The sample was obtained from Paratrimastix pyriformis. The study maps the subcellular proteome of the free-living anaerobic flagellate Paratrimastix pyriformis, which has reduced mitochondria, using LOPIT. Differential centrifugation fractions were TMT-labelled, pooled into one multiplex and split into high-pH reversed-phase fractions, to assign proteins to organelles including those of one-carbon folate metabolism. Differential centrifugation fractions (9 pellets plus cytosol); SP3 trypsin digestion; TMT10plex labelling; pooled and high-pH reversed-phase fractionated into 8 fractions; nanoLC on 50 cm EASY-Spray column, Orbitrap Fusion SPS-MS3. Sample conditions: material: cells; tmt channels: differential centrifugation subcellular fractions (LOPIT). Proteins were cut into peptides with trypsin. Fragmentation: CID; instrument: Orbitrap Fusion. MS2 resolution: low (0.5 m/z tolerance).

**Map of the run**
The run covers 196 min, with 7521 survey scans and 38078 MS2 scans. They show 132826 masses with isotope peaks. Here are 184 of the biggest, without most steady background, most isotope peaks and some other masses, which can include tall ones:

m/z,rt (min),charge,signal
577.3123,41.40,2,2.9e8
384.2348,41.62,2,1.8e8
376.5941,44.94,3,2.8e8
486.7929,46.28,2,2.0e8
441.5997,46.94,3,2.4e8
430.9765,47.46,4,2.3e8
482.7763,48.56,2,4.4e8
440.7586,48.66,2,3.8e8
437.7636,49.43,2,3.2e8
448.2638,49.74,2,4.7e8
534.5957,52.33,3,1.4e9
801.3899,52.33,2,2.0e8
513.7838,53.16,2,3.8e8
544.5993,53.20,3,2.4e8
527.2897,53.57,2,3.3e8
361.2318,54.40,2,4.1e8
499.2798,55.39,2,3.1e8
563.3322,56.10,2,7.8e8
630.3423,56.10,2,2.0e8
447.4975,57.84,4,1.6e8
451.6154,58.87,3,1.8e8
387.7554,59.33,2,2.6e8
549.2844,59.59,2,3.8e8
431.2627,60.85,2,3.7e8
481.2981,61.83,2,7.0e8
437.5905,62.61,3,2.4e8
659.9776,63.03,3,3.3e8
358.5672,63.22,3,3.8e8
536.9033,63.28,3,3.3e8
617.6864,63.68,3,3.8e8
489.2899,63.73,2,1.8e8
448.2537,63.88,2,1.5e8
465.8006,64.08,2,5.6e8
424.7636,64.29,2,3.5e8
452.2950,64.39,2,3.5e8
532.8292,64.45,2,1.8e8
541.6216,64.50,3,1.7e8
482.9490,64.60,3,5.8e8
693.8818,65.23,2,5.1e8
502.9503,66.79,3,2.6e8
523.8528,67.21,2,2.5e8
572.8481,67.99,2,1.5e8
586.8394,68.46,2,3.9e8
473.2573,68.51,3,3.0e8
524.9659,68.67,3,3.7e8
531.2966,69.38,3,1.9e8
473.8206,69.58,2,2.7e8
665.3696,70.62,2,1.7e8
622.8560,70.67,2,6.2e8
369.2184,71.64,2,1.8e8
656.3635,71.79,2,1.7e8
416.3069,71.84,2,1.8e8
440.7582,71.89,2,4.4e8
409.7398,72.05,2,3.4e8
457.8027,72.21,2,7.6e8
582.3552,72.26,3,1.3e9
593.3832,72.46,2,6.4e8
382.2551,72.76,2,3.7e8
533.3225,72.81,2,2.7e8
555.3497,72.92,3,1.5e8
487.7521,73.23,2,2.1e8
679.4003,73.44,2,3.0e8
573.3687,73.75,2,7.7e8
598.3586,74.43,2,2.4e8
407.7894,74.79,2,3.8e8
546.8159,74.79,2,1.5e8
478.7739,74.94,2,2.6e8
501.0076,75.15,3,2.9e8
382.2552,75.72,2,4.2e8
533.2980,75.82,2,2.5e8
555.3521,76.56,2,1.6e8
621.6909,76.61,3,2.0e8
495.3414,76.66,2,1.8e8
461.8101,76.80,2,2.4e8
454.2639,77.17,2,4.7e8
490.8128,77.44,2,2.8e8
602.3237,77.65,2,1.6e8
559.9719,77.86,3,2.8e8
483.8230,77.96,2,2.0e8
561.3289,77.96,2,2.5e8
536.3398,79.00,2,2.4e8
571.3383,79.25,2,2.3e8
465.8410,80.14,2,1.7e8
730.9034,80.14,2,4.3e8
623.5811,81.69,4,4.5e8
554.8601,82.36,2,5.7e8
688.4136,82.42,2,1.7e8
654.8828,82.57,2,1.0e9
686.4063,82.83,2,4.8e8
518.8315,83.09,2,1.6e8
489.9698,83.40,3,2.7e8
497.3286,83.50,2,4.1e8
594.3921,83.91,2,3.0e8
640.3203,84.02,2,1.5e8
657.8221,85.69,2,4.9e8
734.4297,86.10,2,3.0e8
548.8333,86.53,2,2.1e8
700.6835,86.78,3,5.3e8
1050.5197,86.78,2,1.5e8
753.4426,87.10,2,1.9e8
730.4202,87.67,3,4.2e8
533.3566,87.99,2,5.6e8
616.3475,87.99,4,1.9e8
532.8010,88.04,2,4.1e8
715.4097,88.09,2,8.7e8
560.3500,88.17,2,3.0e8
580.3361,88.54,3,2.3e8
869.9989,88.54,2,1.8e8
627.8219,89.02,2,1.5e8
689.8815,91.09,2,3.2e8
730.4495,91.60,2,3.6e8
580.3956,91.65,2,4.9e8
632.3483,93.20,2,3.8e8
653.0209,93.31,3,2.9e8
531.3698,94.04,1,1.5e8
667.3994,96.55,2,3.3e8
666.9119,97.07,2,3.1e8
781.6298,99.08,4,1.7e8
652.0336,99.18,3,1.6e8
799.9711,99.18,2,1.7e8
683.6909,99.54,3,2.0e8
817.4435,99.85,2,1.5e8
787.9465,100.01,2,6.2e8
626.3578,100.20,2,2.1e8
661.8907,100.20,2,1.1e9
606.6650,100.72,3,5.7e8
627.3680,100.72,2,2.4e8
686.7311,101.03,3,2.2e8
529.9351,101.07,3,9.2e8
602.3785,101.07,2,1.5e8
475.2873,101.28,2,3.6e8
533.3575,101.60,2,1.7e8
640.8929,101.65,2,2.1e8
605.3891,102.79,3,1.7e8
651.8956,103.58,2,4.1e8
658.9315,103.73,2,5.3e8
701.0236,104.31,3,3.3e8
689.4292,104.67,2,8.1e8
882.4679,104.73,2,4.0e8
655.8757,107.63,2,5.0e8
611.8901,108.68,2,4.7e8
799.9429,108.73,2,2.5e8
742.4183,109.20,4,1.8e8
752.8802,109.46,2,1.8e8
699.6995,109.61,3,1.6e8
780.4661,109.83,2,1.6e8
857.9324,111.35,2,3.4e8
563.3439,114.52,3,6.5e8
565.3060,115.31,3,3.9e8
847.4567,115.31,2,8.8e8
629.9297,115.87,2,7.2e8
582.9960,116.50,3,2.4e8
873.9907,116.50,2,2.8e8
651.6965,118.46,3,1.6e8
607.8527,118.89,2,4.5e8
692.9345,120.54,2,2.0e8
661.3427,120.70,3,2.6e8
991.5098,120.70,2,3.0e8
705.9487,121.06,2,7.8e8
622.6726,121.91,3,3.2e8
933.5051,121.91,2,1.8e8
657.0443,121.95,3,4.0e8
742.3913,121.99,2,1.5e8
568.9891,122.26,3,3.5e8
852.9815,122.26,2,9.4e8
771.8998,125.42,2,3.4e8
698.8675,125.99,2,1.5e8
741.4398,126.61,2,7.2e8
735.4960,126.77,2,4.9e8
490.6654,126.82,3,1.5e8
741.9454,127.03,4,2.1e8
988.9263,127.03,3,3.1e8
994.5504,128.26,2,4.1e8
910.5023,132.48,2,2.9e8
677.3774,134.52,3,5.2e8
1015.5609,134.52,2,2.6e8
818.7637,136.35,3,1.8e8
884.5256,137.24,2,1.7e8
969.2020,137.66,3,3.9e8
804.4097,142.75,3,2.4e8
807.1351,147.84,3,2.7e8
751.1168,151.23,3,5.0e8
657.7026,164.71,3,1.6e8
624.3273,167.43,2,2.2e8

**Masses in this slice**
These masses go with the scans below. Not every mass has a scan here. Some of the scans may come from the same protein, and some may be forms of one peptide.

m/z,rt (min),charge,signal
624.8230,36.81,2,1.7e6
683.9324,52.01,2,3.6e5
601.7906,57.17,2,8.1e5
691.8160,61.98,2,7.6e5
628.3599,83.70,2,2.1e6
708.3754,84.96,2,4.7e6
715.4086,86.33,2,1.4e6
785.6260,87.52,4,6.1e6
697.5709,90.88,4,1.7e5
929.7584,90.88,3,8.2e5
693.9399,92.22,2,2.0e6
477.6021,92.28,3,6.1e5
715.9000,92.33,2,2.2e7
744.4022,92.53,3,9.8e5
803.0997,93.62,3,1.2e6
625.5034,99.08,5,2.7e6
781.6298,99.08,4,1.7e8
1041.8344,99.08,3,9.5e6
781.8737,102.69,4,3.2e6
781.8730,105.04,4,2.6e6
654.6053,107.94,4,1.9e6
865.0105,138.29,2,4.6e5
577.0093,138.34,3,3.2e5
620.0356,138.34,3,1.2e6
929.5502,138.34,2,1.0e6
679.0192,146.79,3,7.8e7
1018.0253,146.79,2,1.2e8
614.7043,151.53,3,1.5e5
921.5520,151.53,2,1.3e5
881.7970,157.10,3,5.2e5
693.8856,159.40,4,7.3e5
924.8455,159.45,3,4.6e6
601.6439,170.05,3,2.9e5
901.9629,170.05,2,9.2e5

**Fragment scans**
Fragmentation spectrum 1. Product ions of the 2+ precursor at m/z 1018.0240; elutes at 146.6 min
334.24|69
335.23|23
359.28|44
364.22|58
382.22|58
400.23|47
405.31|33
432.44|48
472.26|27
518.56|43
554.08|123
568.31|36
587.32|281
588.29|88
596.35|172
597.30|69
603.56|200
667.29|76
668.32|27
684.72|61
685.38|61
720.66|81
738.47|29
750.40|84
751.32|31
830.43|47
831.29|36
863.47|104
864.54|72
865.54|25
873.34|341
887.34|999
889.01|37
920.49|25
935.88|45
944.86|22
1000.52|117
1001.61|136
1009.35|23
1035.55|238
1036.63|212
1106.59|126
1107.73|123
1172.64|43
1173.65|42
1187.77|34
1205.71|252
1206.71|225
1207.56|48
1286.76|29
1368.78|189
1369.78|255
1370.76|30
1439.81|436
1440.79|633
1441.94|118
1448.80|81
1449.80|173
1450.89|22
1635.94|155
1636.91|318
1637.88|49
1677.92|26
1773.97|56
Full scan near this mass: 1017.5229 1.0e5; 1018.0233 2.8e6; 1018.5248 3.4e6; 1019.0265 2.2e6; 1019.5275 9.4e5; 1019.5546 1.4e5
Best match: (+229.16)-ELDYLGDAVYAPVHPF
Confidence: 99%
From: Phosphoglycerate kinase (PGK, A0SNX2)
Interpreted peaks: [(887.34, "b14++"), (1439.81, "b11+"), (587.32, "b3+"), (1205.71, "b9+"), (1035.55, "b7+"), (1206.71, "b9+ M+1"), (1368.78, "b10+"), (596.35, "y5+"), (1635.94, "b13+"), (1106.59, "b8+"), (1000.52, "y9+"), (863.47, "b5+"), (588.29, "b3+ M+1"), (750.40, "b4+"), (1448.80, "y13+"), (667.29, "y6+"), (864.54, "b5+ M+1"), (597.30, "y5+ M+1"), (382.22, "y3-H2O+"), (400.23, "y3+"), (830.43, "y7+"), (359.28, "b1+"), (1172.64, "y11+"), (1187.77, "b9-H2O+"), (751.32, "b4+ M+1"), (668.32, "y6+ M+1"), (472.26, "b2+"), (920.49, "b6+")]

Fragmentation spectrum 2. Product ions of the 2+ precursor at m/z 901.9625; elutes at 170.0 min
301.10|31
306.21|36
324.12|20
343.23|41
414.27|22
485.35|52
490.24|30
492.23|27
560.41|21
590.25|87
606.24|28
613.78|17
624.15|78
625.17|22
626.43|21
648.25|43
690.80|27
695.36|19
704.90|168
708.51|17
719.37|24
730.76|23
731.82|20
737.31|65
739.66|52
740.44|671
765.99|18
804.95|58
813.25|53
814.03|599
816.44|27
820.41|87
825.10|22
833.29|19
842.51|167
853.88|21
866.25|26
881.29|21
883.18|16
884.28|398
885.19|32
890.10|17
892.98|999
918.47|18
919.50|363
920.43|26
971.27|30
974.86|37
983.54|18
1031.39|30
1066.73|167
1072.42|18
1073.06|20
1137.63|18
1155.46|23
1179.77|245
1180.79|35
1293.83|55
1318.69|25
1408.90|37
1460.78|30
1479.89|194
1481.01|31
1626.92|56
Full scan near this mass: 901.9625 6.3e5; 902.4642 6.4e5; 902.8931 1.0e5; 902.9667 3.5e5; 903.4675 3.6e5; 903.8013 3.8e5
Best match: (+229.16)-LAAYGDVFINDAFGT
Confidence: 99%
From: Phosphoglycerate kinase (PGK, A0SNX2)
Interpreted peaks: [(892.98, "parent-H2O++"), (884.28, "y8+"), (919.50, "b7+"), (1179.77, "b9+"), (1479.89, "b12+"), (1066.73, "b8+"), (820.41, "b6+"), (624.15, "y6+"), (737.31, "y7+"), (1626.92, "b13+"), (1293.83, "b10+"), (485.35, "b3+"), (648.25, "b4+"), (343.23, "b1+"), (1408.90, "b11+"), (306.21, "y3-H2O+"), (1180.79, "b9+ M+1"), (885.19, "y8+ M+1"), (1481.01, "b12+ M+1"), (1460.78, "y14+"), (606.24, "y6-H2O+"), (492.23, "y5-H2O+"), (920.43, "b7+ M+1"), (1318.69, "y12+"), (719.37, "y7-H2O+"), (1155.46, "y11+"), (625.17, "y6+ M+1"), (414.27, "b2+"), (324.12, "y3+")]

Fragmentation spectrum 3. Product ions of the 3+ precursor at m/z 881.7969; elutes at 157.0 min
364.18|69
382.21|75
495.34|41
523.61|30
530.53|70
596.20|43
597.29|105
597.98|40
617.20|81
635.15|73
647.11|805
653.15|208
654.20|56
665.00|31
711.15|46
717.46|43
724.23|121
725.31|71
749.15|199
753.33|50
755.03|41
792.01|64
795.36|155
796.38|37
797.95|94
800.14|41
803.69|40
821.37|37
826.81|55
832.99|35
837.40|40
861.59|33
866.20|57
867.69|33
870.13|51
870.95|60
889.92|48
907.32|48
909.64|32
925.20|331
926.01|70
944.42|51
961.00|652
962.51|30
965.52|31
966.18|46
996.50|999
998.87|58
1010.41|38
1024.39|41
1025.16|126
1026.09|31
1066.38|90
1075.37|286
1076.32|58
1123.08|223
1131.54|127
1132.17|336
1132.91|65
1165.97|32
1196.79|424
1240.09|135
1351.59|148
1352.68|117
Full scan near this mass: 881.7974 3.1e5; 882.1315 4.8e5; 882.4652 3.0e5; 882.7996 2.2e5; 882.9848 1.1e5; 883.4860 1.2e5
Best match: (+229.16)-LLPGVTVHFVPDC(+57.02)LAAAGTIESM(+15.99)
Confidence: 99%
From: Phosphoglycerate kinase (PGK, A0SNX2)
Interpreted peaks: [(996.50, "b17++"), (647.11, "b10++"), (961.00, "b16++"), (925.20, "b15++"), (1075.37, "b19++"), (1123.08, "b20-H2O++ or b20-NH3++"), (653.15, "y6+"), (795.36, "y8+"), (1351.59, "y13+"), (1240.09, "b22++"), (1131.54, "b20++"), (724.23, "y7+"), (1352.68, "y13+ M+1"), (597.29, "b9++"), (1066.38, "b19-H2O++"), (382.21, "y3+"), (725.31, "y7+ M+1"), (364.18, "y3-H2O+"), (654.20, "y6+ M+1"), (596.20, "y5+"), (495.34, "y4+"), (796.38, "y8+ M+1"), (832.99, "b13++"), (909.64, "b7+")]

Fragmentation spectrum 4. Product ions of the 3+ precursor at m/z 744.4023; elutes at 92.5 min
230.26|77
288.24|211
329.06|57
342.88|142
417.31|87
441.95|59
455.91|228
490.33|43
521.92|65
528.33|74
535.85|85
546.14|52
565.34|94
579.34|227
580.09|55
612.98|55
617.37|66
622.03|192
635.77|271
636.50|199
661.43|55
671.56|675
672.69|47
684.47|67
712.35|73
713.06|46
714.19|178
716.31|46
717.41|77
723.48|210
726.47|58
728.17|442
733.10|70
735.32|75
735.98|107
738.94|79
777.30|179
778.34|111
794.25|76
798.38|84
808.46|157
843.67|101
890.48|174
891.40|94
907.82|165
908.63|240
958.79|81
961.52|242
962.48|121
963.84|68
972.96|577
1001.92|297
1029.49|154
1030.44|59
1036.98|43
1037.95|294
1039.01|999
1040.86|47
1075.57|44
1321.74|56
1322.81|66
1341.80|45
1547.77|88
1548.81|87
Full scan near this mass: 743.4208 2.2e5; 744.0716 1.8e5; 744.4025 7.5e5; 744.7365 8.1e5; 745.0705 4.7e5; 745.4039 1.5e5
Best match: (+229.16)-PK(+229.16)PEC(+57.02)SLAIC(+57.02)AEELR
Confidence: 99%
From: Phosphoglycerate kinase (PGK, A0SNX2)
Interpreted peaks: [(671.56, "b8++"), (972.96, "b13++"), (728.17, "b9++"), (635.77, "b7++ or y14+++"), (961.52, "y8+"), (455.91, "b4++"), (579.34, "b6++"), (288.24, "y2+"), (777.30, "y6+"), (890.48, "y7+"), (907.82, "b12++"), (1029.49, "b14++"), (342.88, "b2++"), (962.48, "y8+ M+1"), (778.34, "y6+ M+1"), (843.67, "b11++"), (891.40, "y7+ M+1"), (1547.77, "y13+"), (1548.81, "y13+ M+1"), (417.31, "y3+"), (535.85, "b5++"), (528.33, "y4-H2O+"), (684.47, "b2+"), (617.37, "y5+"), (1321.74, "y11+"), (661.43, "y11++"), (546.14, "y4+"), (1341.80, "b8+")]

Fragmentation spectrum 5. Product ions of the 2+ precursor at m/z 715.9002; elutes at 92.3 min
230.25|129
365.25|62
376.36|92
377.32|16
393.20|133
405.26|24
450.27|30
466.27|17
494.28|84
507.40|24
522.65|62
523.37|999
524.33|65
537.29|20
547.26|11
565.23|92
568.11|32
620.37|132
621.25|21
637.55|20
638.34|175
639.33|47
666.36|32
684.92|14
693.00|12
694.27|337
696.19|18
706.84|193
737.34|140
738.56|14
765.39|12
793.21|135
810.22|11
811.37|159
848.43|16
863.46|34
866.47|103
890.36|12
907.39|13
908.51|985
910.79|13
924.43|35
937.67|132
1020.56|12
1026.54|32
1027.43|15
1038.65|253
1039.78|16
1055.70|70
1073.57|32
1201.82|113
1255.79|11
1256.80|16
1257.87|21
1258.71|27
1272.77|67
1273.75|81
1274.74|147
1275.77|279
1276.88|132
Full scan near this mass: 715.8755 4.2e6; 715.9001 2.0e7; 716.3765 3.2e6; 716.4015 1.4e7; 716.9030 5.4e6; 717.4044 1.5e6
Best match: (+229.16)-YTAQ(+0.98)VDFK(+229.16)
Confidence: 99%
From: Phosphoglycerate kinase (PGK, A0SNX2)
Interpreted peaks: [(523.37, "y2+"), (908.51, "b6+"), (694.27, "b4+"), (1038.65, "y7+"), (706.84, "parent-H2O++"), (638.34, "y3+"), (737.34, "y4+"), (793.21, "b5+"), (393.20, "b1+"), (620.37, "y3-H2O+"), (937.67, "y6+"), (866.47, "y5+"), (376.36, "y1+"), (565.23, "b3+"), (494.28, "b2+"), (1055.70, "b7+"), (524.33, "y2+ M+1"), (365.25, "a1+"), (639.33, "y3+ M+1"), (666.36, "a4+"), (377.32, "y1+ M+1"), (1039.78, "y7+ M+1")]

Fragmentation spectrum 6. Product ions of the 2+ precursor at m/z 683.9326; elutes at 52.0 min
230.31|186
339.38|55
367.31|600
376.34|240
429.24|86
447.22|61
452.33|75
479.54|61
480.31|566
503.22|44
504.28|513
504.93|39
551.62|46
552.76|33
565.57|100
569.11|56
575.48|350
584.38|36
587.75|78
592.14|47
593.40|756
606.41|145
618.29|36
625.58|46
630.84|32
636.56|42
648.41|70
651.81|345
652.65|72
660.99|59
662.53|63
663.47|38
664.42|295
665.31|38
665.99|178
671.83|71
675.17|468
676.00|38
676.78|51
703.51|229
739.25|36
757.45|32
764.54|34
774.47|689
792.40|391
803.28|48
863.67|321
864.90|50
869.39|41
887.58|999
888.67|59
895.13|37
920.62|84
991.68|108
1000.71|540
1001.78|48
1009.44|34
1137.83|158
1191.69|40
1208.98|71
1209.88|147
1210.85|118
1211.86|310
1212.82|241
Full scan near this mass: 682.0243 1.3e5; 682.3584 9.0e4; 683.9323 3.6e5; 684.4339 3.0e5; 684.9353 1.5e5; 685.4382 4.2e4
Best match: (+229.16)-HIIAQAGAK(+229.16)
Confidence: 99%
From: Phosphoglycerate kinase (PGK, A0SNX2)
Interpreted peaks: [(887.58, "y7+"), (593.40, "b3+"), (774.47, "y6+"), (367.31, "b1+"), (480.31, "b2+"), (1000.71, "y8+"), (504.28, "y3+"), (675.17, "parent-H2O++"), (792.40, "b5+"), (575.48, "y4+"), (863.67, "b6+"), (664.42, "b4+"), (376.34, "y1+"), (703.51, "y5+"), (991.68, "b8+"), (565.57, "a3+"), (429.24, "y2-H2O+"), (920.62, "b7+"), (452.33, "a2+"), (447.22, "y2+"), (888.67, "y7+ M+1"), (339.38, "a1+"), (1001.78, "y8+ M+1"), (636.56, "a4+"), (665.31, "b4+ M+1"), (764.54, "a5+"), (757.45, "y6-NH3+")]

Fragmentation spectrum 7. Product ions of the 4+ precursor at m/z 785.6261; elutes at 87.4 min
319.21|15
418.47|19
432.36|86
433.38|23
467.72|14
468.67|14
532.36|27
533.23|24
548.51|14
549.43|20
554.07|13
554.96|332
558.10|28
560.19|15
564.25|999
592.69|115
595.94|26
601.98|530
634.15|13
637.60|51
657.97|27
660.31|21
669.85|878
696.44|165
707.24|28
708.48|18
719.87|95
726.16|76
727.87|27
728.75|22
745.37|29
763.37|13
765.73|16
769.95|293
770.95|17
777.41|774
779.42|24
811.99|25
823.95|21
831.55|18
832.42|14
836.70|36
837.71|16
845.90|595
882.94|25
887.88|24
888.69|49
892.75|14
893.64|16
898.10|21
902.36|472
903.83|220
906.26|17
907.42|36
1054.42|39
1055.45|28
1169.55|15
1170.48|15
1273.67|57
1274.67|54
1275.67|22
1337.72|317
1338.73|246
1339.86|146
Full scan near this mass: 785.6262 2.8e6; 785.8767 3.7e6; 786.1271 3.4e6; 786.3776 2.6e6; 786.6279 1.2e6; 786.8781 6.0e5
Best match: (+229.16)-RVPGPVVEC(+57.02)DVDHIPADM(+15.99)EAC(+57.02)DIGSR
Confidence: 99%
From: Phosphoglycerate kinase (PGK, A0SNX2)
Interpreted peaks: [(564.25, "b13+++"), (669.85, "b10++"), (845.90, "b13++"), (902.36, "b14++"), (1337.72, "y12+"), (903.83, "b22+++"), (696.44, "b17+++"), (719.87, "b11++"), (432.36, "y4+"), (1054.42, "y9+"), (907.42, "y8+"), (1055.45, "y9+ M+1"), (707.24, "y6+"), (532.36, "b8++"), (433.38, "y4+ M+1"), (319.21, "y3+")]

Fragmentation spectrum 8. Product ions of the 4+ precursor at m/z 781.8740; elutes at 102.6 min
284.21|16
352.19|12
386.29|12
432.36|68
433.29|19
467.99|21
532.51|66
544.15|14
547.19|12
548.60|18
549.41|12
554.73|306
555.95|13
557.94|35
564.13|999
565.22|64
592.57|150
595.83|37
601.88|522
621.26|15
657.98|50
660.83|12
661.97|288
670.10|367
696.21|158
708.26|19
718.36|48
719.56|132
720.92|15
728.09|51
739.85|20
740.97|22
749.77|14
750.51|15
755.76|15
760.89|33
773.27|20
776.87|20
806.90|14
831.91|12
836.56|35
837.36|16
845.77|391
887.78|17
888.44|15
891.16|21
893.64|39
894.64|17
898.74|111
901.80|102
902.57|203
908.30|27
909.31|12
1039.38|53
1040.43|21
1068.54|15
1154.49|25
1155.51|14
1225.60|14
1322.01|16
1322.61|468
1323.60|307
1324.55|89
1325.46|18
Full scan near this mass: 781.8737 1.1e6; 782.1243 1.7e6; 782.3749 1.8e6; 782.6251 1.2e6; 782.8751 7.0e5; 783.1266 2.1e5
Best match: not identified

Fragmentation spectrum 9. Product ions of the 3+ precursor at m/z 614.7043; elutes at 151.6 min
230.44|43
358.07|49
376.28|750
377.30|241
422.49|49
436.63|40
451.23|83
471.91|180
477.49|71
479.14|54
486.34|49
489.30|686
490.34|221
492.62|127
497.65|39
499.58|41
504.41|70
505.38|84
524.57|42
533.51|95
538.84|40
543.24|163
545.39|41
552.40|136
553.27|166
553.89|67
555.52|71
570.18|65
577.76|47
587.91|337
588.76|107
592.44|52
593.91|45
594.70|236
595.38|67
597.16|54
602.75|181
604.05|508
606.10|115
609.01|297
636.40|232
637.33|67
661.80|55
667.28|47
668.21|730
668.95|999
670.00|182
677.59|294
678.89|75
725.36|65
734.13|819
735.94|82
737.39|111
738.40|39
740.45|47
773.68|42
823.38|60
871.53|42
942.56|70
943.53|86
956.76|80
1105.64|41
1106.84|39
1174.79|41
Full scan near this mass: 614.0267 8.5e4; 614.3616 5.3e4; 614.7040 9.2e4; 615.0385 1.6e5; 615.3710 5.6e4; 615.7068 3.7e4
Best match: (+229.16)-LLIGGGMAYTFLK(+229.16)
Confidence: 99%
From: Phosphoglycerate kinase (PGK, A0SNX2)
Interpreted peaks: [(734.13, "b12++"), (376.28, "y1+"), (668.21, "b11-H2O++"), (489.30, "y2+"), (604.05, "b10++"), (677.59, "b11++"), (377.30, "y1+ M+1"), (594.70, "b10-H2O++"), (636.40, "y3+"), (490.34, "y2+ M+1"), (471.91, "b8++"), (553.27, "b9++"), (543.24, "y7-NH3++ or y7-H2O++"), (737.39, "y4+"), (942.56, "b8+"), (486.34, "y6++"), (740.45, "b6+"), (871.53, "b7+"), (1105.64, "b9+"), (738.40, "y4+ M+1")]

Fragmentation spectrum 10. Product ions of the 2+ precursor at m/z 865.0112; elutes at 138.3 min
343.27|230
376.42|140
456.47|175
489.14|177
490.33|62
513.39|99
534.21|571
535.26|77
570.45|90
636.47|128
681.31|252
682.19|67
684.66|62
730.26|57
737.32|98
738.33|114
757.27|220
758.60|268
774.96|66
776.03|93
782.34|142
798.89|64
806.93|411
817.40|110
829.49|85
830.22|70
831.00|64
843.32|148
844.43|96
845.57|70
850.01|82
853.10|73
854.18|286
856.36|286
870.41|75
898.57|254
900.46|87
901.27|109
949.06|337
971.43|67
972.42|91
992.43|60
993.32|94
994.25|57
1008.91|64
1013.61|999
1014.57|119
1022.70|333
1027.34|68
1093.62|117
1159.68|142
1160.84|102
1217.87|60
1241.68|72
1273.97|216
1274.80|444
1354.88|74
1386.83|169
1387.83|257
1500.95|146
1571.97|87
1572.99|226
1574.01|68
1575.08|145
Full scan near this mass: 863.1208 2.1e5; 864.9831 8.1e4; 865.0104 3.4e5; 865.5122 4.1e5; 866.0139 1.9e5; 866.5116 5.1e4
Against scan 9, the neutral mass is about 113.08 Da lighter. Recurring here: that scan's y1+, y3+ and y4+. Moved by the same mass: scan 9's b7+ to 758.60 (b6+ here), b8+ to 829.49 (b7+ here), b9+ to 992.43 (b8+ here).
Best match: (+229.16)-LIGGGMAYTFLK(+229.16)
Confidence: 99%
From: Phosphoglycerate kinase (PGK, A0SNX2)
Interpreted peaks: [(856.36, "parent-H2O++"), (758.60, "b6+"), (343.27, "b1+"), (1273.97, "y10+"), (456.47, "b2+"), (1386.83, "y11+"), (1159.68, "y8+"), (376.42, "y1+"), (636.47, "y3+"), (1093.62, "b9+"), (1160.84, "y8+ M+1"), (513.39, "b3+"), (737.32, "y4+"), (570.45, "b4+"), (900.46, "y5+"), (829.49, "b7+"), (992.43, "b8+")]

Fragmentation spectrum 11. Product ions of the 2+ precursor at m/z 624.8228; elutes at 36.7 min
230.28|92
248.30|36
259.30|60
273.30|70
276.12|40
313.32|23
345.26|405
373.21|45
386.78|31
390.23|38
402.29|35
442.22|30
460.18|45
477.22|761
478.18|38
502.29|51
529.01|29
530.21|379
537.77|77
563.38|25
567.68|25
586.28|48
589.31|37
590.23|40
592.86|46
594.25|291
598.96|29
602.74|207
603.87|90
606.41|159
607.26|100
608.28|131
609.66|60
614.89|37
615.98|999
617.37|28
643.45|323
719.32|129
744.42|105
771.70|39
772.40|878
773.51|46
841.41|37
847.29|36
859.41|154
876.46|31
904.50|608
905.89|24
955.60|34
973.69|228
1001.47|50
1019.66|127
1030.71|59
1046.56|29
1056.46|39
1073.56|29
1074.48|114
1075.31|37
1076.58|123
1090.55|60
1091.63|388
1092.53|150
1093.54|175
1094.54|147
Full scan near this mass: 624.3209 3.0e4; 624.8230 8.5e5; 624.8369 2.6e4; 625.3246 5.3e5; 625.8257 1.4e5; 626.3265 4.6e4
Best match: (+229.16)-DGQIESNTR
Confidence: 99%
From: Phosphoglycerate kinase (PGK, A0SNX2)
Interpreted peaks: [(615.98, "parent-H2O++"), (772.40, "b5+"), (477.22, "y4+"), (904.50, "y8+"), (345.26, "b1+"), (530.21, "b3+"), (643.45, "b4+"), (973.69, "b7+"), (606.41, "y5+"), (859.41, "b6+"), (719.32, "y6+"), (1074.48, "b8+"), (744.42, "a5+"), (230.28, "y4-H2O++"), (502.29, "a3+"), (773.51, "b5+ M+1"), (373.21, "y3-NH3+"), (460.18, "y4-NH3+"), (276.12, "y2+"), (1056.46, "b8-H2O+"), (390.23, "y3+"), (478.18, "y4+ M+1"), (841.41, "b6-H2O+"), (1075.31, "b8+ M+1"), (589.31, "y5-NH3+"), (847.29, "y7+"), (402.29, "b2+"), (955.60, "b7-H2O+"), (1046.56, "a8+")]

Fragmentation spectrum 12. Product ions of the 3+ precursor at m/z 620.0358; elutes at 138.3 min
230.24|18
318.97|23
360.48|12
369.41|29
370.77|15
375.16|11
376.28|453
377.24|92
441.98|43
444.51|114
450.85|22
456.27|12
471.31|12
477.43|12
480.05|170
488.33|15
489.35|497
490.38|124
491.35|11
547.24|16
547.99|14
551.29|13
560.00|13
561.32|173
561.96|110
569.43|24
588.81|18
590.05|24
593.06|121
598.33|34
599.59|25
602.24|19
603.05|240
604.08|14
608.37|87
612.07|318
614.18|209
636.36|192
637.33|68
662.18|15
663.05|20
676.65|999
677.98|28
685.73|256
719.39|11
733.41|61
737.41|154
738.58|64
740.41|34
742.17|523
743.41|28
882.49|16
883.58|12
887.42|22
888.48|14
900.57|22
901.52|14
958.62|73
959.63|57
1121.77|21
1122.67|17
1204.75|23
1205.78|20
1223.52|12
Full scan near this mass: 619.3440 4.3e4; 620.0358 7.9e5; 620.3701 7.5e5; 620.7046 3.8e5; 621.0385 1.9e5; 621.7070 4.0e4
Against scan 9, the neutral mass is about 15.99 Da heavier. Shared peaks include that scan's b6+, y1+, y2+, y3+ and y4+. Shifted by that mass, divided by the ion's charge: scan 9's b7+ to 887.42, b8+ to 958.62, b8++ to 480.05, b9+ to 1121.77, b9++ to 561.32.
Best match: (+229.16)-LLIGGGM(+15.99)AYTFLK(+229.16)
Confidence: 99%
From: Phosphoglycerate kinase (PGK, A0SNX2)
Interpreted peaks: [(676.65, "b11-H2O++"), (742.17, "b12++"), (489.35, "y2+"), (376.28, "y1+"), (612.07, "b10++"), (685.73, "b11++"), (603.05, "b10-H2O++"), (614.18, "parent-H2O+++"), (636.36, "y3+"), (561.32, "b9++"), (480.05, "b8++"), (737.41, "y4+"), (490.38, "y2+ M+1"), (444.51, "b7++"), (377.24, "y1+ M+1"), (608.37, "b4-H2O+"), (958.62, "b8+"), (637.33, "y3+ M+1"), (738.58, "y4+ M+1"), (740.41, "b6+"), (369.41, "y4++"), (569.43, "b3+"), (887.42, "b7+"), (900.57, "y5+"), (450.85, "y5++"), (1121.77, "b9+"), (1122.67, "b9+ M+1"), (888.48, "b7+ M+1"), (901.52, "y5+ M+1")]

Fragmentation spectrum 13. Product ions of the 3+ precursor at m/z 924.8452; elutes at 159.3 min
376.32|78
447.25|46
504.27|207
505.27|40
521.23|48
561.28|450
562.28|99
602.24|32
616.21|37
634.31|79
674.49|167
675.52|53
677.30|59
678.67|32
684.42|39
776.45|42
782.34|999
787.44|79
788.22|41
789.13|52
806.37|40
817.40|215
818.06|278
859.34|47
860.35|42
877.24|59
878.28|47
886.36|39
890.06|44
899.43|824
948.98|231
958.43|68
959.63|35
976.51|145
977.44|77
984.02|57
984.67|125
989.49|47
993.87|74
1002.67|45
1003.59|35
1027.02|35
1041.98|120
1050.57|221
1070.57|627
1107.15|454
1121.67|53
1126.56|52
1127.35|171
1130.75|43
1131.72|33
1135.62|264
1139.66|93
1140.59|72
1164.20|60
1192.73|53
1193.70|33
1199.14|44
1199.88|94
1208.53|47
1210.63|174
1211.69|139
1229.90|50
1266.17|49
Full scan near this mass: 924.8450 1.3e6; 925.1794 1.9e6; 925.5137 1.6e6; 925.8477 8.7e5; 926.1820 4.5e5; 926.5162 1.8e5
Best match: ELDYLGDAVYAPVHPFVVILGGAK(+229.16)
Confidence: 99%
From: Phosphoglycerate kinase (PGK, A0SNX2)
Interpreted peaks: [(782.34, "y13++"), (899.43, "y15++"), (1070.57, "y19++"), (561.28, "y4+"), (948.98, "y16++"), (817.40, "y14++"), (504.27, "y3+"), (1210.63, "b11+"), (674.49, "y5+"), (976.51, "b9+"), (1211.69, "b11+ M+1"), (1041.98, "y18++"), (562.28, "y4+ M+1"), (1139.66, "b10+"), (634.31, "b5+"), (376.32, "y1+"), (977.44, "b9+ M+1"), (1140.59, "b10+ M+1"), (675.52, "y5+ M+1"), (1229.90, "y10+"), (521.23, "b4+"), (447.25, "y2+"), (505.27, "y3+ M+1"), (806.37, "b7+")]

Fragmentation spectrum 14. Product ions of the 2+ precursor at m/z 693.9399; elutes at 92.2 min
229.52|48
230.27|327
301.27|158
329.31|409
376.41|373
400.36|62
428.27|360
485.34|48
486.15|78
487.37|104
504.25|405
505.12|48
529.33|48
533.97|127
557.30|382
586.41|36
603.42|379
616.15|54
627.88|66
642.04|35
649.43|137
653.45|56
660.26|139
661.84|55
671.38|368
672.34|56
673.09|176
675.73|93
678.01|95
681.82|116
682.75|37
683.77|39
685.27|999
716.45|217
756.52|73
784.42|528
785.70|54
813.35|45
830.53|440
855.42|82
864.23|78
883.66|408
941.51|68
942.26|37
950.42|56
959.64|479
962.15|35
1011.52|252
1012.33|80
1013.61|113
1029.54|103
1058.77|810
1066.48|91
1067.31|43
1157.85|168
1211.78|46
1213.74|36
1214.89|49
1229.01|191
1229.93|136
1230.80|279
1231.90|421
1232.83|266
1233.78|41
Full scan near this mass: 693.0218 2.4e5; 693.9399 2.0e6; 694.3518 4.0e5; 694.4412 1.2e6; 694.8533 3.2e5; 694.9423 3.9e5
Best match: (+229.16)-VVENLVQK(+229.16)
Confidence: 99%
From: Phosphoglycerate kinase (PGK, A0SNX2)
Interpreted peaks: [(685.27, "parent-H2O++"), (1058.77, "y7+"), (784.42, "b5+"), (959.64, "y6+"), (830.53, "y5+"), (329.31, "b1+"), (883.66, "b6+"), (504.25, "y2+"), (557.30, "b3+"), (603.42, "y3+"), (376.41, "y1+"), (671.38, "b4+"), (428.27, "b2+"), (1011.52, "b7+"), (716.45, "y4+"), (301.27, "a1+"), (487.37, "y2-NH3+"), (1012.33, "b7+ M+1"), (756.52, "a5+"), (941.51, "y6-H2O+"), (400.36, "a2+"), (672.34, "b4+ M+1"), (653.45, "b4-H2O+"), (529.33, "a3+"), (505.12, "y2+ M+1"), (813.35, "y5-NH3+"), (586.41, "y3-NH3+")]

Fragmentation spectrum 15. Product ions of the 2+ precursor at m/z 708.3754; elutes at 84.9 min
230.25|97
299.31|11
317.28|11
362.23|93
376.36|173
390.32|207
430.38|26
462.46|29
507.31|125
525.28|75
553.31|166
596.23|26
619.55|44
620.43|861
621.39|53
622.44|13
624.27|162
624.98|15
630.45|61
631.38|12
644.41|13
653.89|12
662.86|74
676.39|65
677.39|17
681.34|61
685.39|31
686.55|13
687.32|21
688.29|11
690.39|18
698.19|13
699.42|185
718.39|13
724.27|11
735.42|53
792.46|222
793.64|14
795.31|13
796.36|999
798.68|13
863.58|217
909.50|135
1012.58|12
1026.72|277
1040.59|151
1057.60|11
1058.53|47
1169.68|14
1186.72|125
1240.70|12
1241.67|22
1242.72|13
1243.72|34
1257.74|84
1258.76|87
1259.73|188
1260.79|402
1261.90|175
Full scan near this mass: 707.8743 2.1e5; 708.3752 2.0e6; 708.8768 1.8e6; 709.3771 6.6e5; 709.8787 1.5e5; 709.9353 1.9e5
Best match: (+229.16)-C(+57.02)YAGDLMK(+229.16)
Confidence: 99%
From: Phosphoglycerate kinase (PGK, A0SNX2)
Interpreted peaks: [(796.36, "b5+"), (620.43, "y3+"), (1026.72, "y7+"), (792.46, "y5+"), (863.58, "y6+"), (390.32, "b1+"), (699.42, "parent-H2O++"), (376.36, "y1+"), (553.31, "b2+"), (624.27, "b3+"), (1040.59, "b7+"), (909.50, "b6+"), (507.31, "y2+"), (362.23, "a1+"), (525.28, "a2+"), (681.34, "b4+"), (621.39, "y3+ M+1"), (735.42, "y4+"), (596.23, "a3+"), (793.64, "y5+ M+1")]

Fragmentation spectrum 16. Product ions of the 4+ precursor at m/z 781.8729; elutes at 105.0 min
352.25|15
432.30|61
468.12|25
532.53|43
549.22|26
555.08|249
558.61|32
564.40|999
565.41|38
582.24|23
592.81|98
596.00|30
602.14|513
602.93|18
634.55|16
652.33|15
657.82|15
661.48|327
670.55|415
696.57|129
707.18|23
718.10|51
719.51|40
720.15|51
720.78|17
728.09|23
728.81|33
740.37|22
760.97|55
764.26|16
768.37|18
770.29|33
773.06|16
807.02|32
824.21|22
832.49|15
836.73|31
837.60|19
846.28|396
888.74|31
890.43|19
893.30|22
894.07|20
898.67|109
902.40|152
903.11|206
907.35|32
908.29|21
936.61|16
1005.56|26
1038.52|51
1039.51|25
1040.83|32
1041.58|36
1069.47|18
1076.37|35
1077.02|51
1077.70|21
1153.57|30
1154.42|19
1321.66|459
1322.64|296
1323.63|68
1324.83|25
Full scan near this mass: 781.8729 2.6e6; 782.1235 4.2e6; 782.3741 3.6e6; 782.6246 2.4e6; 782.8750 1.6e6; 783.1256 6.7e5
Compared with scan 7, this peptide measures about 15.01 Da lighter. Recurring here: scan 7's b13++, b13+++, b14++, b17+++, y4+ and y8+. Moved by the same mass, divided by the ion's charge: scan 7's b22+++ to 898.67.
Best match: (+229.16)-R(+0.98)VPGPVVEC(+57.02)DVDHIPADMEAC(+57.02)DIGSR
Confidence: 60%
Alternatives: anything else 40%
From: Phosphoglycerate kinase (PGK, A0SNX2), if the peptide is right
Interpreted peaks: [(564.40, "b13+++"), (602.14, "b14+++"), (1321.66, "y12+"), (670.55, "b10++"), (846.28, "b13++"), (661.48, "y12++"), (1322.64, "y12+ M+1"), (902.40, "b14++"), (696.57, "b17+++"), (898.67, "b22+++"), (432.30, "y4+"), (1038.52, "y9+"), (718.10, "y13++"), (719.51, "b5-H2O+"), (907.35, "y8+"), (836.73, "b6+"), (1153.57, "y10+"), (1039.51, "y9+ M+1"), (908.29, "y8+ M+1"), (1154.42, "y10+ M+1"), (837.60, "b6+ M+1")]

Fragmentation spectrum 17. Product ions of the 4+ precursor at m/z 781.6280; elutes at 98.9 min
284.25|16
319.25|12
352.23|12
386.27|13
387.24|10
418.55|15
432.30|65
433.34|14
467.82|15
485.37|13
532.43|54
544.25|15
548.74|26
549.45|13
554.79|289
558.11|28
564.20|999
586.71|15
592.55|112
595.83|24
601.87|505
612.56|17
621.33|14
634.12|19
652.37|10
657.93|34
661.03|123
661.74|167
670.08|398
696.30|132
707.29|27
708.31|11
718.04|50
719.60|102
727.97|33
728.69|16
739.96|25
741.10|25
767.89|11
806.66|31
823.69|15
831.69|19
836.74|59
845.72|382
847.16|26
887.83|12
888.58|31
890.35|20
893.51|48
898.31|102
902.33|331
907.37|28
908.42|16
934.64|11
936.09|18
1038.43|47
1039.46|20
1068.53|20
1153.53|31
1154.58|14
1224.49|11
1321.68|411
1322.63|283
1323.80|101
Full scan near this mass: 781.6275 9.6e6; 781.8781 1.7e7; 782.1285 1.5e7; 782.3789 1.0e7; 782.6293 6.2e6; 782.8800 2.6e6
Against scan 7, the neutral mass is about 15.99 Da lighter. Shared peaks include that scan's b10++, b13++, b13+++, b14++, b17+++, y4+, y6+ and y8+. Moved by the same mass, divided by the ion's charge: scan 7's b22+++ to 898.31, y9+ to 1038.43, y12+ to 1321.68.
Best match: (+229.16)-RVPGPVVEC(+57.02)DVDHIPADMEAC(+57.02)DIGSR
Confidence: 99%
From: Phosphoglycerate kinase (PGK, A0SNX2)
Interpreted peaks: [(564.20, "b13+++"), (601.87, "b14+++"), (1321.68, "y12+"), (670.08, "b10++"), (845.72, "b13++"), (902.33, "b14++"), (1322.63, "y12+ M+1"), (661.74, "y12++"), (696.30, "b17+++"), (898.31, "b22+++"), (719.60, "b11++ or b5-NH3+"), (432.30, "y4+"), (532.43, "b8++"), (718.04, "y13++"), (1038.43, "y9+"), (657.93, "b16+++"), (1153.53, "y10+"), (806.66, "b20+++"), (907.37, "y8+"), (707.29, "y6+"), (739.96, "b18+++"), (1039.46, "y9+ M+1"), (908.42, "y8+ M+1"), (1154.58, "y10+ M+1"), (433.34, "y4+ M+1"), (708.31, "y6+ M+1")]

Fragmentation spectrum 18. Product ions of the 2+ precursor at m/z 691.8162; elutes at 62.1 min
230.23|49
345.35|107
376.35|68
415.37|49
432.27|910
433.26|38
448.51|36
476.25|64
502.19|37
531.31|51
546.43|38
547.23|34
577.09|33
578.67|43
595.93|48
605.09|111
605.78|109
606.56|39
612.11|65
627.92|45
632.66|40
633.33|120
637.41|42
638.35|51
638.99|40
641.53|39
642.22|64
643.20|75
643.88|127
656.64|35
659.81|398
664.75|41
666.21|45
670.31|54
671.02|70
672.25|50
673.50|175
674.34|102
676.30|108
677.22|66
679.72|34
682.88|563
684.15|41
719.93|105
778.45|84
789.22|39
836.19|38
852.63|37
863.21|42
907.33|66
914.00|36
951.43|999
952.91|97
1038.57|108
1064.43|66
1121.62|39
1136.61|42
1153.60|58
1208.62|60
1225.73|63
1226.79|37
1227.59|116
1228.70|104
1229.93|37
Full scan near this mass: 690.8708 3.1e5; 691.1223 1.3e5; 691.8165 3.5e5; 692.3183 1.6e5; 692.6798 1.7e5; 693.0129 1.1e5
Relative to scan 17, the neutral mass is about 1740.87 Da lighter. Shared peaks include scan 17's y4+, y8+ and y9+.
Best match: (+229.16)-DMEAC(+57.02)DIGSR
Confidence: 99%
From: Phosphoglycerate kinase (PGK, A0SNX2)
Interpreted peaks: [(951.43, "b6+"), (432.27, "y4+"), (682.88, "parent-H2O++"), (605.09, "b3+"), (1038.57, "y9+"), (676.30, "b4+"), (345.35, "b1+"), (778.45, "y7+"), (1064.43, "b7+"), (907.33, "y8+"), (476.25, "b2+"), (1208.62, "b9+"), (1121.62, "b8+"), (433.26, "y4+ M+1")]

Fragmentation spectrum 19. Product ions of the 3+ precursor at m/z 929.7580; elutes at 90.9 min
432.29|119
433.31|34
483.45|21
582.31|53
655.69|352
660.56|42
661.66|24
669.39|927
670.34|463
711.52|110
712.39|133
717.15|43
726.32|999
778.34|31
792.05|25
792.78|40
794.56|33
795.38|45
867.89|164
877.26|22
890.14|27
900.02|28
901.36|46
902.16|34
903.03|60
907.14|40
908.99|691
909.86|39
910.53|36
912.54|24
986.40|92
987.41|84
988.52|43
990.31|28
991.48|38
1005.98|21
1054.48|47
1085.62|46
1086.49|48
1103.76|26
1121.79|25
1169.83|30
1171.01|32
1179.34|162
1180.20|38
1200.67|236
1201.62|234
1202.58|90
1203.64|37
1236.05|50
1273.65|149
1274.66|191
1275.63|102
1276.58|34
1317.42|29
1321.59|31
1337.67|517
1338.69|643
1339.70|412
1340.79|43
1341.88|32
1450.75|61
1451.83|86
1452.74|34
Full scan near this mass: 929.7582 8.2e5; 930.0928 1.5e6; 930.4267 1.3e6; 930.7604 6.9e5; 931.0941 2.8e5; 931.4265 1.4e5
Best match: (+229.16)-GPVVEC(+57.02)DVDHIPADM(+15.99)EAC(+57.02)DIGSR
Confidence: 99%
From: Phosphoglycerate kinase (PGK, A0SNX2)
Interpreted peaks: [(669.39, "y12++ or b10++"), (1337.67, "b10+ or y12+"), (1200.67, "b9+"), (867.89, "b14++"), (432.29, "y4+"), (711.52, "b5+"), (986.40, "b7+"), (582.31, "b4+"), (1054.48, "y9+"), (1085.62, "b8+"), (901.36, "y16++"), (433.31, "y4+ M+1"), (794.56, "y14++"), (778.34, "y7+"), (1103.76, "y19++"), (483.45, "b3+")]

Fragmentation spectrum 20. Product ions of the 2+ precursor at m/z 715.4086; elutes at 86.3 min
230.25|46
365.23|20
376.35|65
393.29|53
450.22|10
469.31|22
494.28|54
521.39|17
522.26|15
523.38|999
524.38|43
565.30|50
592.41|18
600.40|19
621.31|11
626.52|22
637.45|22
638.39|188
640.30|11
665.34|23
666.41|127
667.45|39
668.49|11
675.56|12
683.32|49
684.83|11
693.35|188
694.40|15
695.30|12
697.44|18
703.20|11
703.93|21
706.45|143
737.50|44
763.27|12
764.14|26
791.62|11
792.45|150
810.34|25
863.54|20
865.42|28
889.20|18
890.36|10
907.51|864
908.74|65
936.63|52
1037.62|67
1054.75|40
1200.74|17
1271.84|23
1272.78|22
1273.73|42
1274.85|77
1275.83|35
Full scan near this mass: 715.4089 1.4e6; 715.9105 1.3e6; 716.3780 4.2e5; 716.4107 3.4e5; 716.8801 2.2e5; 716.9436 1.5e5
Relative to scan 5, this peptide measures about 0.98 Da lighter. Recurring here: that scan's b1+, b2+, b3+, y1+, y2+, y3+ and y4+.
Best match: (+229.16)-YTAQVDFK(+229.16)
Confidence: 99%
From: Phosphoglycerate kinase (PGK, A0SNX2)
Interpreted peaks: [(523.38, "y2+"), (907.51, "b6+"), (693.35, "b4+"), (638.39, "y3+"), (792.45, "b5+"), (706.45, "parent-H2O++"), (376.35, "y1+"), (494.28, "b2+"), (393.29, "b1+"), (936.63, "y6+"), (565.30, "b3+"), (737.50, "y4+"), (524.38, "y2+ M+1"), (1054.75, "b7+"), (865.42, "y5+"), (665.34, "a4+"), (365.23, "a1+"), (694.40, "b4+ M+1")]

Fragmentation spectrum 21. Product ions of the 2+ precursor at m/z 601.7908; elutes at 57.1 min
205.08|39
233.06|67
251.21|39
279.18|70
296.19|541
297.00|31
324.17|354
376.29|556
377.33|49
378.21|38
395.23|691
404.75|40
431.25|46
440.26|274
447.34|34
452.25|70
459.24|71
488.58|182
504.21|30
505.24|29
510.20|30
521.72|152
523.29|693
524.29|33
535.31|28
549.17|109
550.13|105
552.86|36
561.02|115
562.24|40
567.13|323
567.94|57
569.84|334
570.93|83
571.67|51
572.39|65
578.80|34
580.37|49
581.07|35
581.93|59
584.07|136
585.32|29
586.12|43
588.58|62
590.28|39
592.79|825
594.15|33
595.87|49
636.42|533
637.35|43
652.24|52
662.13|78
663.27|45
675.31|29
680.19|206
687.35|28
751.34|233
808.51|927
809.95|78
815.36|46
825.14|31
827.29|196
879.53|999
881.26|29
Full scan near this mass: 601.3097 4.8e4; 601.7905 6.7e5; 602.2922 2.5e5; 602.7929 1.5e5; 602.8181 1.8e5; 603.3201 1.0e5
Best match: C(+57.02)YAGDLM(+15.99)K(+229.16)
Confidence: 99%
From: Phosphoglycerate kinase (PGK, A0SNX2)
Interpreted peaks: [(879.53, "y6+"), (808.51, "y5+"), (592.79, "parent-H2O++"), (523.29, "y2+"), (395.23, "b3+"), (376.29, "y1+"), (296.19, "a2+"), (636.42, "y3+"), (324.17, "b2+"), (567.13, "b5+"), (440.26, "y6++"), (751.34, "y4+"), (680.19, "b6+"), (827.29, "b7+"), (521.72, "y7++"), (549.17, "b5-H2O+"), (452.25, "b4+"), (567.94, "b5+ M+1"), (637.35, "y3+ M+1"), (524.29, "y2+ M+1")]

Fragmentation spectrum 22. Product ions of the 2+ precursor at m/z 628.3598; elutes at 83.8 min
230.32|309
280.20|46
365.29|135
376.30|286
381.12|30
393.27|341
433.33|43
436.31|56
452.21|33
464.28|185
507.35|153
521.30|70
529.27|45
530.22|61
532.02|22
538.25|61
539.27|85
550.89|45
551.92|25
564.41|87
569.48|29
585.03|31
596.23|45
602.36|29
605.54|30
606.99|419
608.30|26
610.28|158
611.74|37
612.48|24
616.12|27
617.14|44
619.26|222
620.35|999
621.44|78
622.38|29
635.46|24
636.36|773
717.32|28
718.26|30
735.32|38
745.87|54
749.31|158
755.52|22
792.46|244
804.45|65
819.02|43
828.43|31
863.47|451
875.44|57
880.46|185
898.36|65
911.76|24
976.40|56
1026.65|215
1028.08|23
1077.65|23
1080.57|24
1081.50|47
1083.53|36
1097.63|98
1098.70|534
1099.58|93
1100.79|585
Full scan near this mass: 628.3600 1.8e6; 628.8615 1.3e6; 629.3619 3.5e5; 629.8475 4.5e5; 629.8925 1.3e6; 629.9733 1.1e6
Compared with scan 15, the neutral mass is about 160.03 Da lighter. Shared peaks include scan 15's y1+, y2+, y3+, y5+ and y6+. Moved by the same mass: scan 15's b2+ to 393.27 (b1+ here), b3+ to 464.28 (b2+ here), b4+ to 521.30 (b3+ here), b5+ to 636.36 (b4+ here), b6+ to 749.31 (b5+ here).
Best match: (+229.16)-YAGDLMK(+229.16)
Confidence: 99%
From: Phosphoglycerate kinase (PGK, A0SNX2)
Interpreted peaks: [(620.35, "y3+"), (636.36, "b4+"), (863.47, "y6+"), (393.27, "b1+"), (376.30, "y1+"), (792.46, "y5+"), (464.28, "b2+"), (880.46, "b6+"), (749.31, "b5+"), (507.35, "y2+"), (365.29, "a1+"), (621.44, "y3+ M+1"), (521.30, "b3+"), (436.31, "a2+"), (602.36, "y3-H2O+"), (608.30, "a4+")]

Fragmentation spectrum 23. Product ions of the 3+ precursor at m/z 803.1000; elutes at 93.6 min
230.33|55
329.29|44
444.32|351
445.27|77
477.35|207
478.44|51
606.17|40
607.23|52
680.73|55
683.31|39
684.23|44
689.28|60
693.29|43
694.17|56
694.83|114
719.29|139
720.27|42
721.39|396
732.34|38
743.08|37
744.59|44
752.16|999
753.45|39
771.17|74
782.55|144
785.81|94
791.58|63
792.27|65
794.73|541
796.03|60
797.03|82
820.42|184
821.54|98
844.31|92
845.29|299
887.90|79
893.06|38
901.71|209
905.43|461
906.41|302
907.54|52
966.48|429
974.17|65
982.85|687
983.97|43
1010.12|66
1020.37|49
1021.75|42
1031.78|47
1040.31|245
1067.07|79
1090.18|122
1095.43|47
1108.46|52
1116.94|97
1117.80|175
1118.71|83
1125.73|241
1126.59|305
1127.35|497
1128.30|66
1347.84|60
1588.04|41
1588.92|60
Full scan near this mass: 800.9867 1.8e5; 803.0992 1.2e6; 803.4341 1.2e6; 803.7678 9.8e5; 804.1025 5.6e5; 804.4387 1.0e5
Against scan 11, the neutral mass is about 1158.65 Da heavier. Recurring here: scan 11's y4+, y5+ and y6+.
Best match: (+229.16)-VDYNVPLK(+229.16)DGQ(+0.98)IESNTR
Confidence: 95%
From: Phosphoglycerate kinase (PGK, A0SNX2)
Interpreted peaks: [(752.16, "b9++"), (982.85, "y15++"), (794.73, "y12++"), (905.43, "y8+"), (966.48, "b13++"), (721.39, "b4+"), (444.32, "b2+"), (906.41, "y8+ M+1"), (845.29, "b11++"), (1040.31, "y16++"), (901.71, "b12++"), (477.35, "y4+"), (820.42, "b5+"), (719.29, "y6+"), (694.83, "b8++"), (821.54, "b5+ M+1"), (1116.94, "b16++"), (785.81, "y12-H2O++ or y12-NH3++"), (844.31, "y13++"), (797.03, "parent-H2O+++"), (445.27, "b2+ M+1"), (689.28, "y10++"), (607.23, "b3+"), (478.44, "y4+ M+1"), (1020.37, "y9+"), (329.29, "b1+"), (720.27, "y6+ M+1"), (606.17, "y5+"), (743.08, "b9-H2O++")]

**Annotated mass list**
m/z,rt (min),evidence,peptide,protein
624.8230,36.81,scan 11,(+229.16)-DGQIESNTR,PGK
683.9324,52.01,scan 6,(+229.16)-HIIAQAGAK(+229.16),PGK
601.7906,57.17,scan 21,C(+57.02)YAGDLM(+15.99)K(+229.16),PGK
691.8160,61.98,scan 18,(+229.16)-DMEAC(+57.02)DIGSR,PGK
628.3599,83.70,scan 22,(+229.16)-YAGDLMK(+229.16),PGK
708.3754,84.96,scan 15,(+229.16)-C(+57.02)YAGDLMK(+229.16),PGK
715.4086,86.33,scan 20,(+229.16)-YTAQVDFK(+229.16),PGK
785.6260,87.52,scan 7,(+229.16)-RVPGPVVEC(+57.02)DVDHIPADM(+15.99)EAC(+57.02)DIGSR,PGK
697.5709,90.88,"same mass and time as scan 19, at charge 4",(+229.16)-GPVVEC(+57.02)DVDHIPADM(+15.99)EAC(+57.02)DIGSR,PGK
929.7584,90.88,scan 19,(+229.16)-GPVVEC(+57.02)DVDHIPADM(+15.99)EAC(+57.02)DIGSR,PGK
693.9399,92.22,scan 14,(+229.16)-VVENLVQK(+229.16),PGK
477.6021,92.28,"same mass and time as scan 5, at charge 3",(+229.16)-YTAQ(+0.98)VDFK(+229.16),PGK
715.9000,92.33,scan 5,(+229.16)-YTAQ(+0.98)VDFK(+229.16),PGK
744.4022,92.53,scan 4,(+229.16)-PK(+229.16)PEC(+57.02)SLAIC(+57.02)AEELR,PGK
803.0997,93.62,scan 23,(+229.16)-VDYNVPLK(+229.16)DGQ(+0.98)IESNTR,PGK
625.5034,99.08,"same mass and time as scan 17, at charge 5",(+229.16)-RVPGPVVEC(+57.02)DVDHIPADMEAC(+57.02)DIGSR,PGK
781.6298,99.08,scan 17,(+229.16)-RVPGPVVEC(+57.02)DVDHIPADMEAC(+57.02)DIGSR,PGK
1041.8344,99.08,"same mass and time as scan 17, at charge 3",(+229.16)-RVPGPVVEC(+57.02)DVDHIPADMEAC(+57.02)DIGSR,PGK
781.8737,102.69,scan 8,unknown,-
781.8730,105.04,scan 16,(+229.16)-R(+0.98)VPGPVVEC(+57.02)DVDHIPADMEAC(+57.02)DIGSR (uncertain),"PGK, if the peptide is right"
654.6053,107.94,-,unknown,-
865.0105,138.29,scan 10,(+229.16)-LIGGGMAYTFLK(+229.16),PGK
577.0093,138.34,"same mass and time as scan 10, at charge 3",(+229.16)-LIGGGMAYTFLK(+229.16),PGK
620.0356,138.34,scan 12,(+229.16)-LLIGGGM(+15.99)AYTFLK(+229.16),PGK
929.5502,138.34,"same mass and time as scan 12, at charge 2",(+229.16)-LLIGGGM(+15.99)AYTFLK(+229.16),PGK
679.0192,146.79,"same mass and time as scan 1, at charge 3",(+229.16)-ELDYLGDAVYAPVHPF,PGK
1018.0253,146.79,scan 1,(+229.16)-ELDYLGDAVYAPVHPF,PGK
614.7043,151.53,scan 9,(+229.16)-LLIGGGMAYTFLK(+229.16),PGK
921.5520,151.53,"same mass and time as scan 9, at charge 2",(+229.16)-LLIGGGMAYTFLK(+229.16),PGK
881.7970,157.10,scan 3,(+229.16)-LLPGVTVHFVPDC(+57.02)LAAAGTIESM(+15.99),PGK
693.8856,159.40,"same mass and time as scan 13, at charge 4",ELDYLGDAVYAPVHPFVVILGGAK(+229.16),PGK
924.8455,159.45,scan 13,ELDYLGDAVYAPVHPFVVILGGAK(+229.16),PGK
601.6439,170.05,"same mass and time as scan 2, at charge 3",(+229.16)-LAAYGDVFINDAFGT,PGK
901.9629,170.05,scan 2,(+229.16)-LAAYGDVFINDAFGT,PGK

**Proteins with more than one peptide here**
- Scans 1, 2, 3, 4, 5, 6, 7, 9, 10, 11, 12, 13, 14, 15, 17, 18, 19, 20, 21, 22 and 23: 17 peptides of Phosphoglycerate kinase (PGK, A0SNX2). These scans cover residues 20-36, 46-54, 68-82, 84-106, 134-148, 167-174, 176-199, 206-213, 217-229, 267-274 and 277-302 of its 401 residues. Scan 16 may belong here too.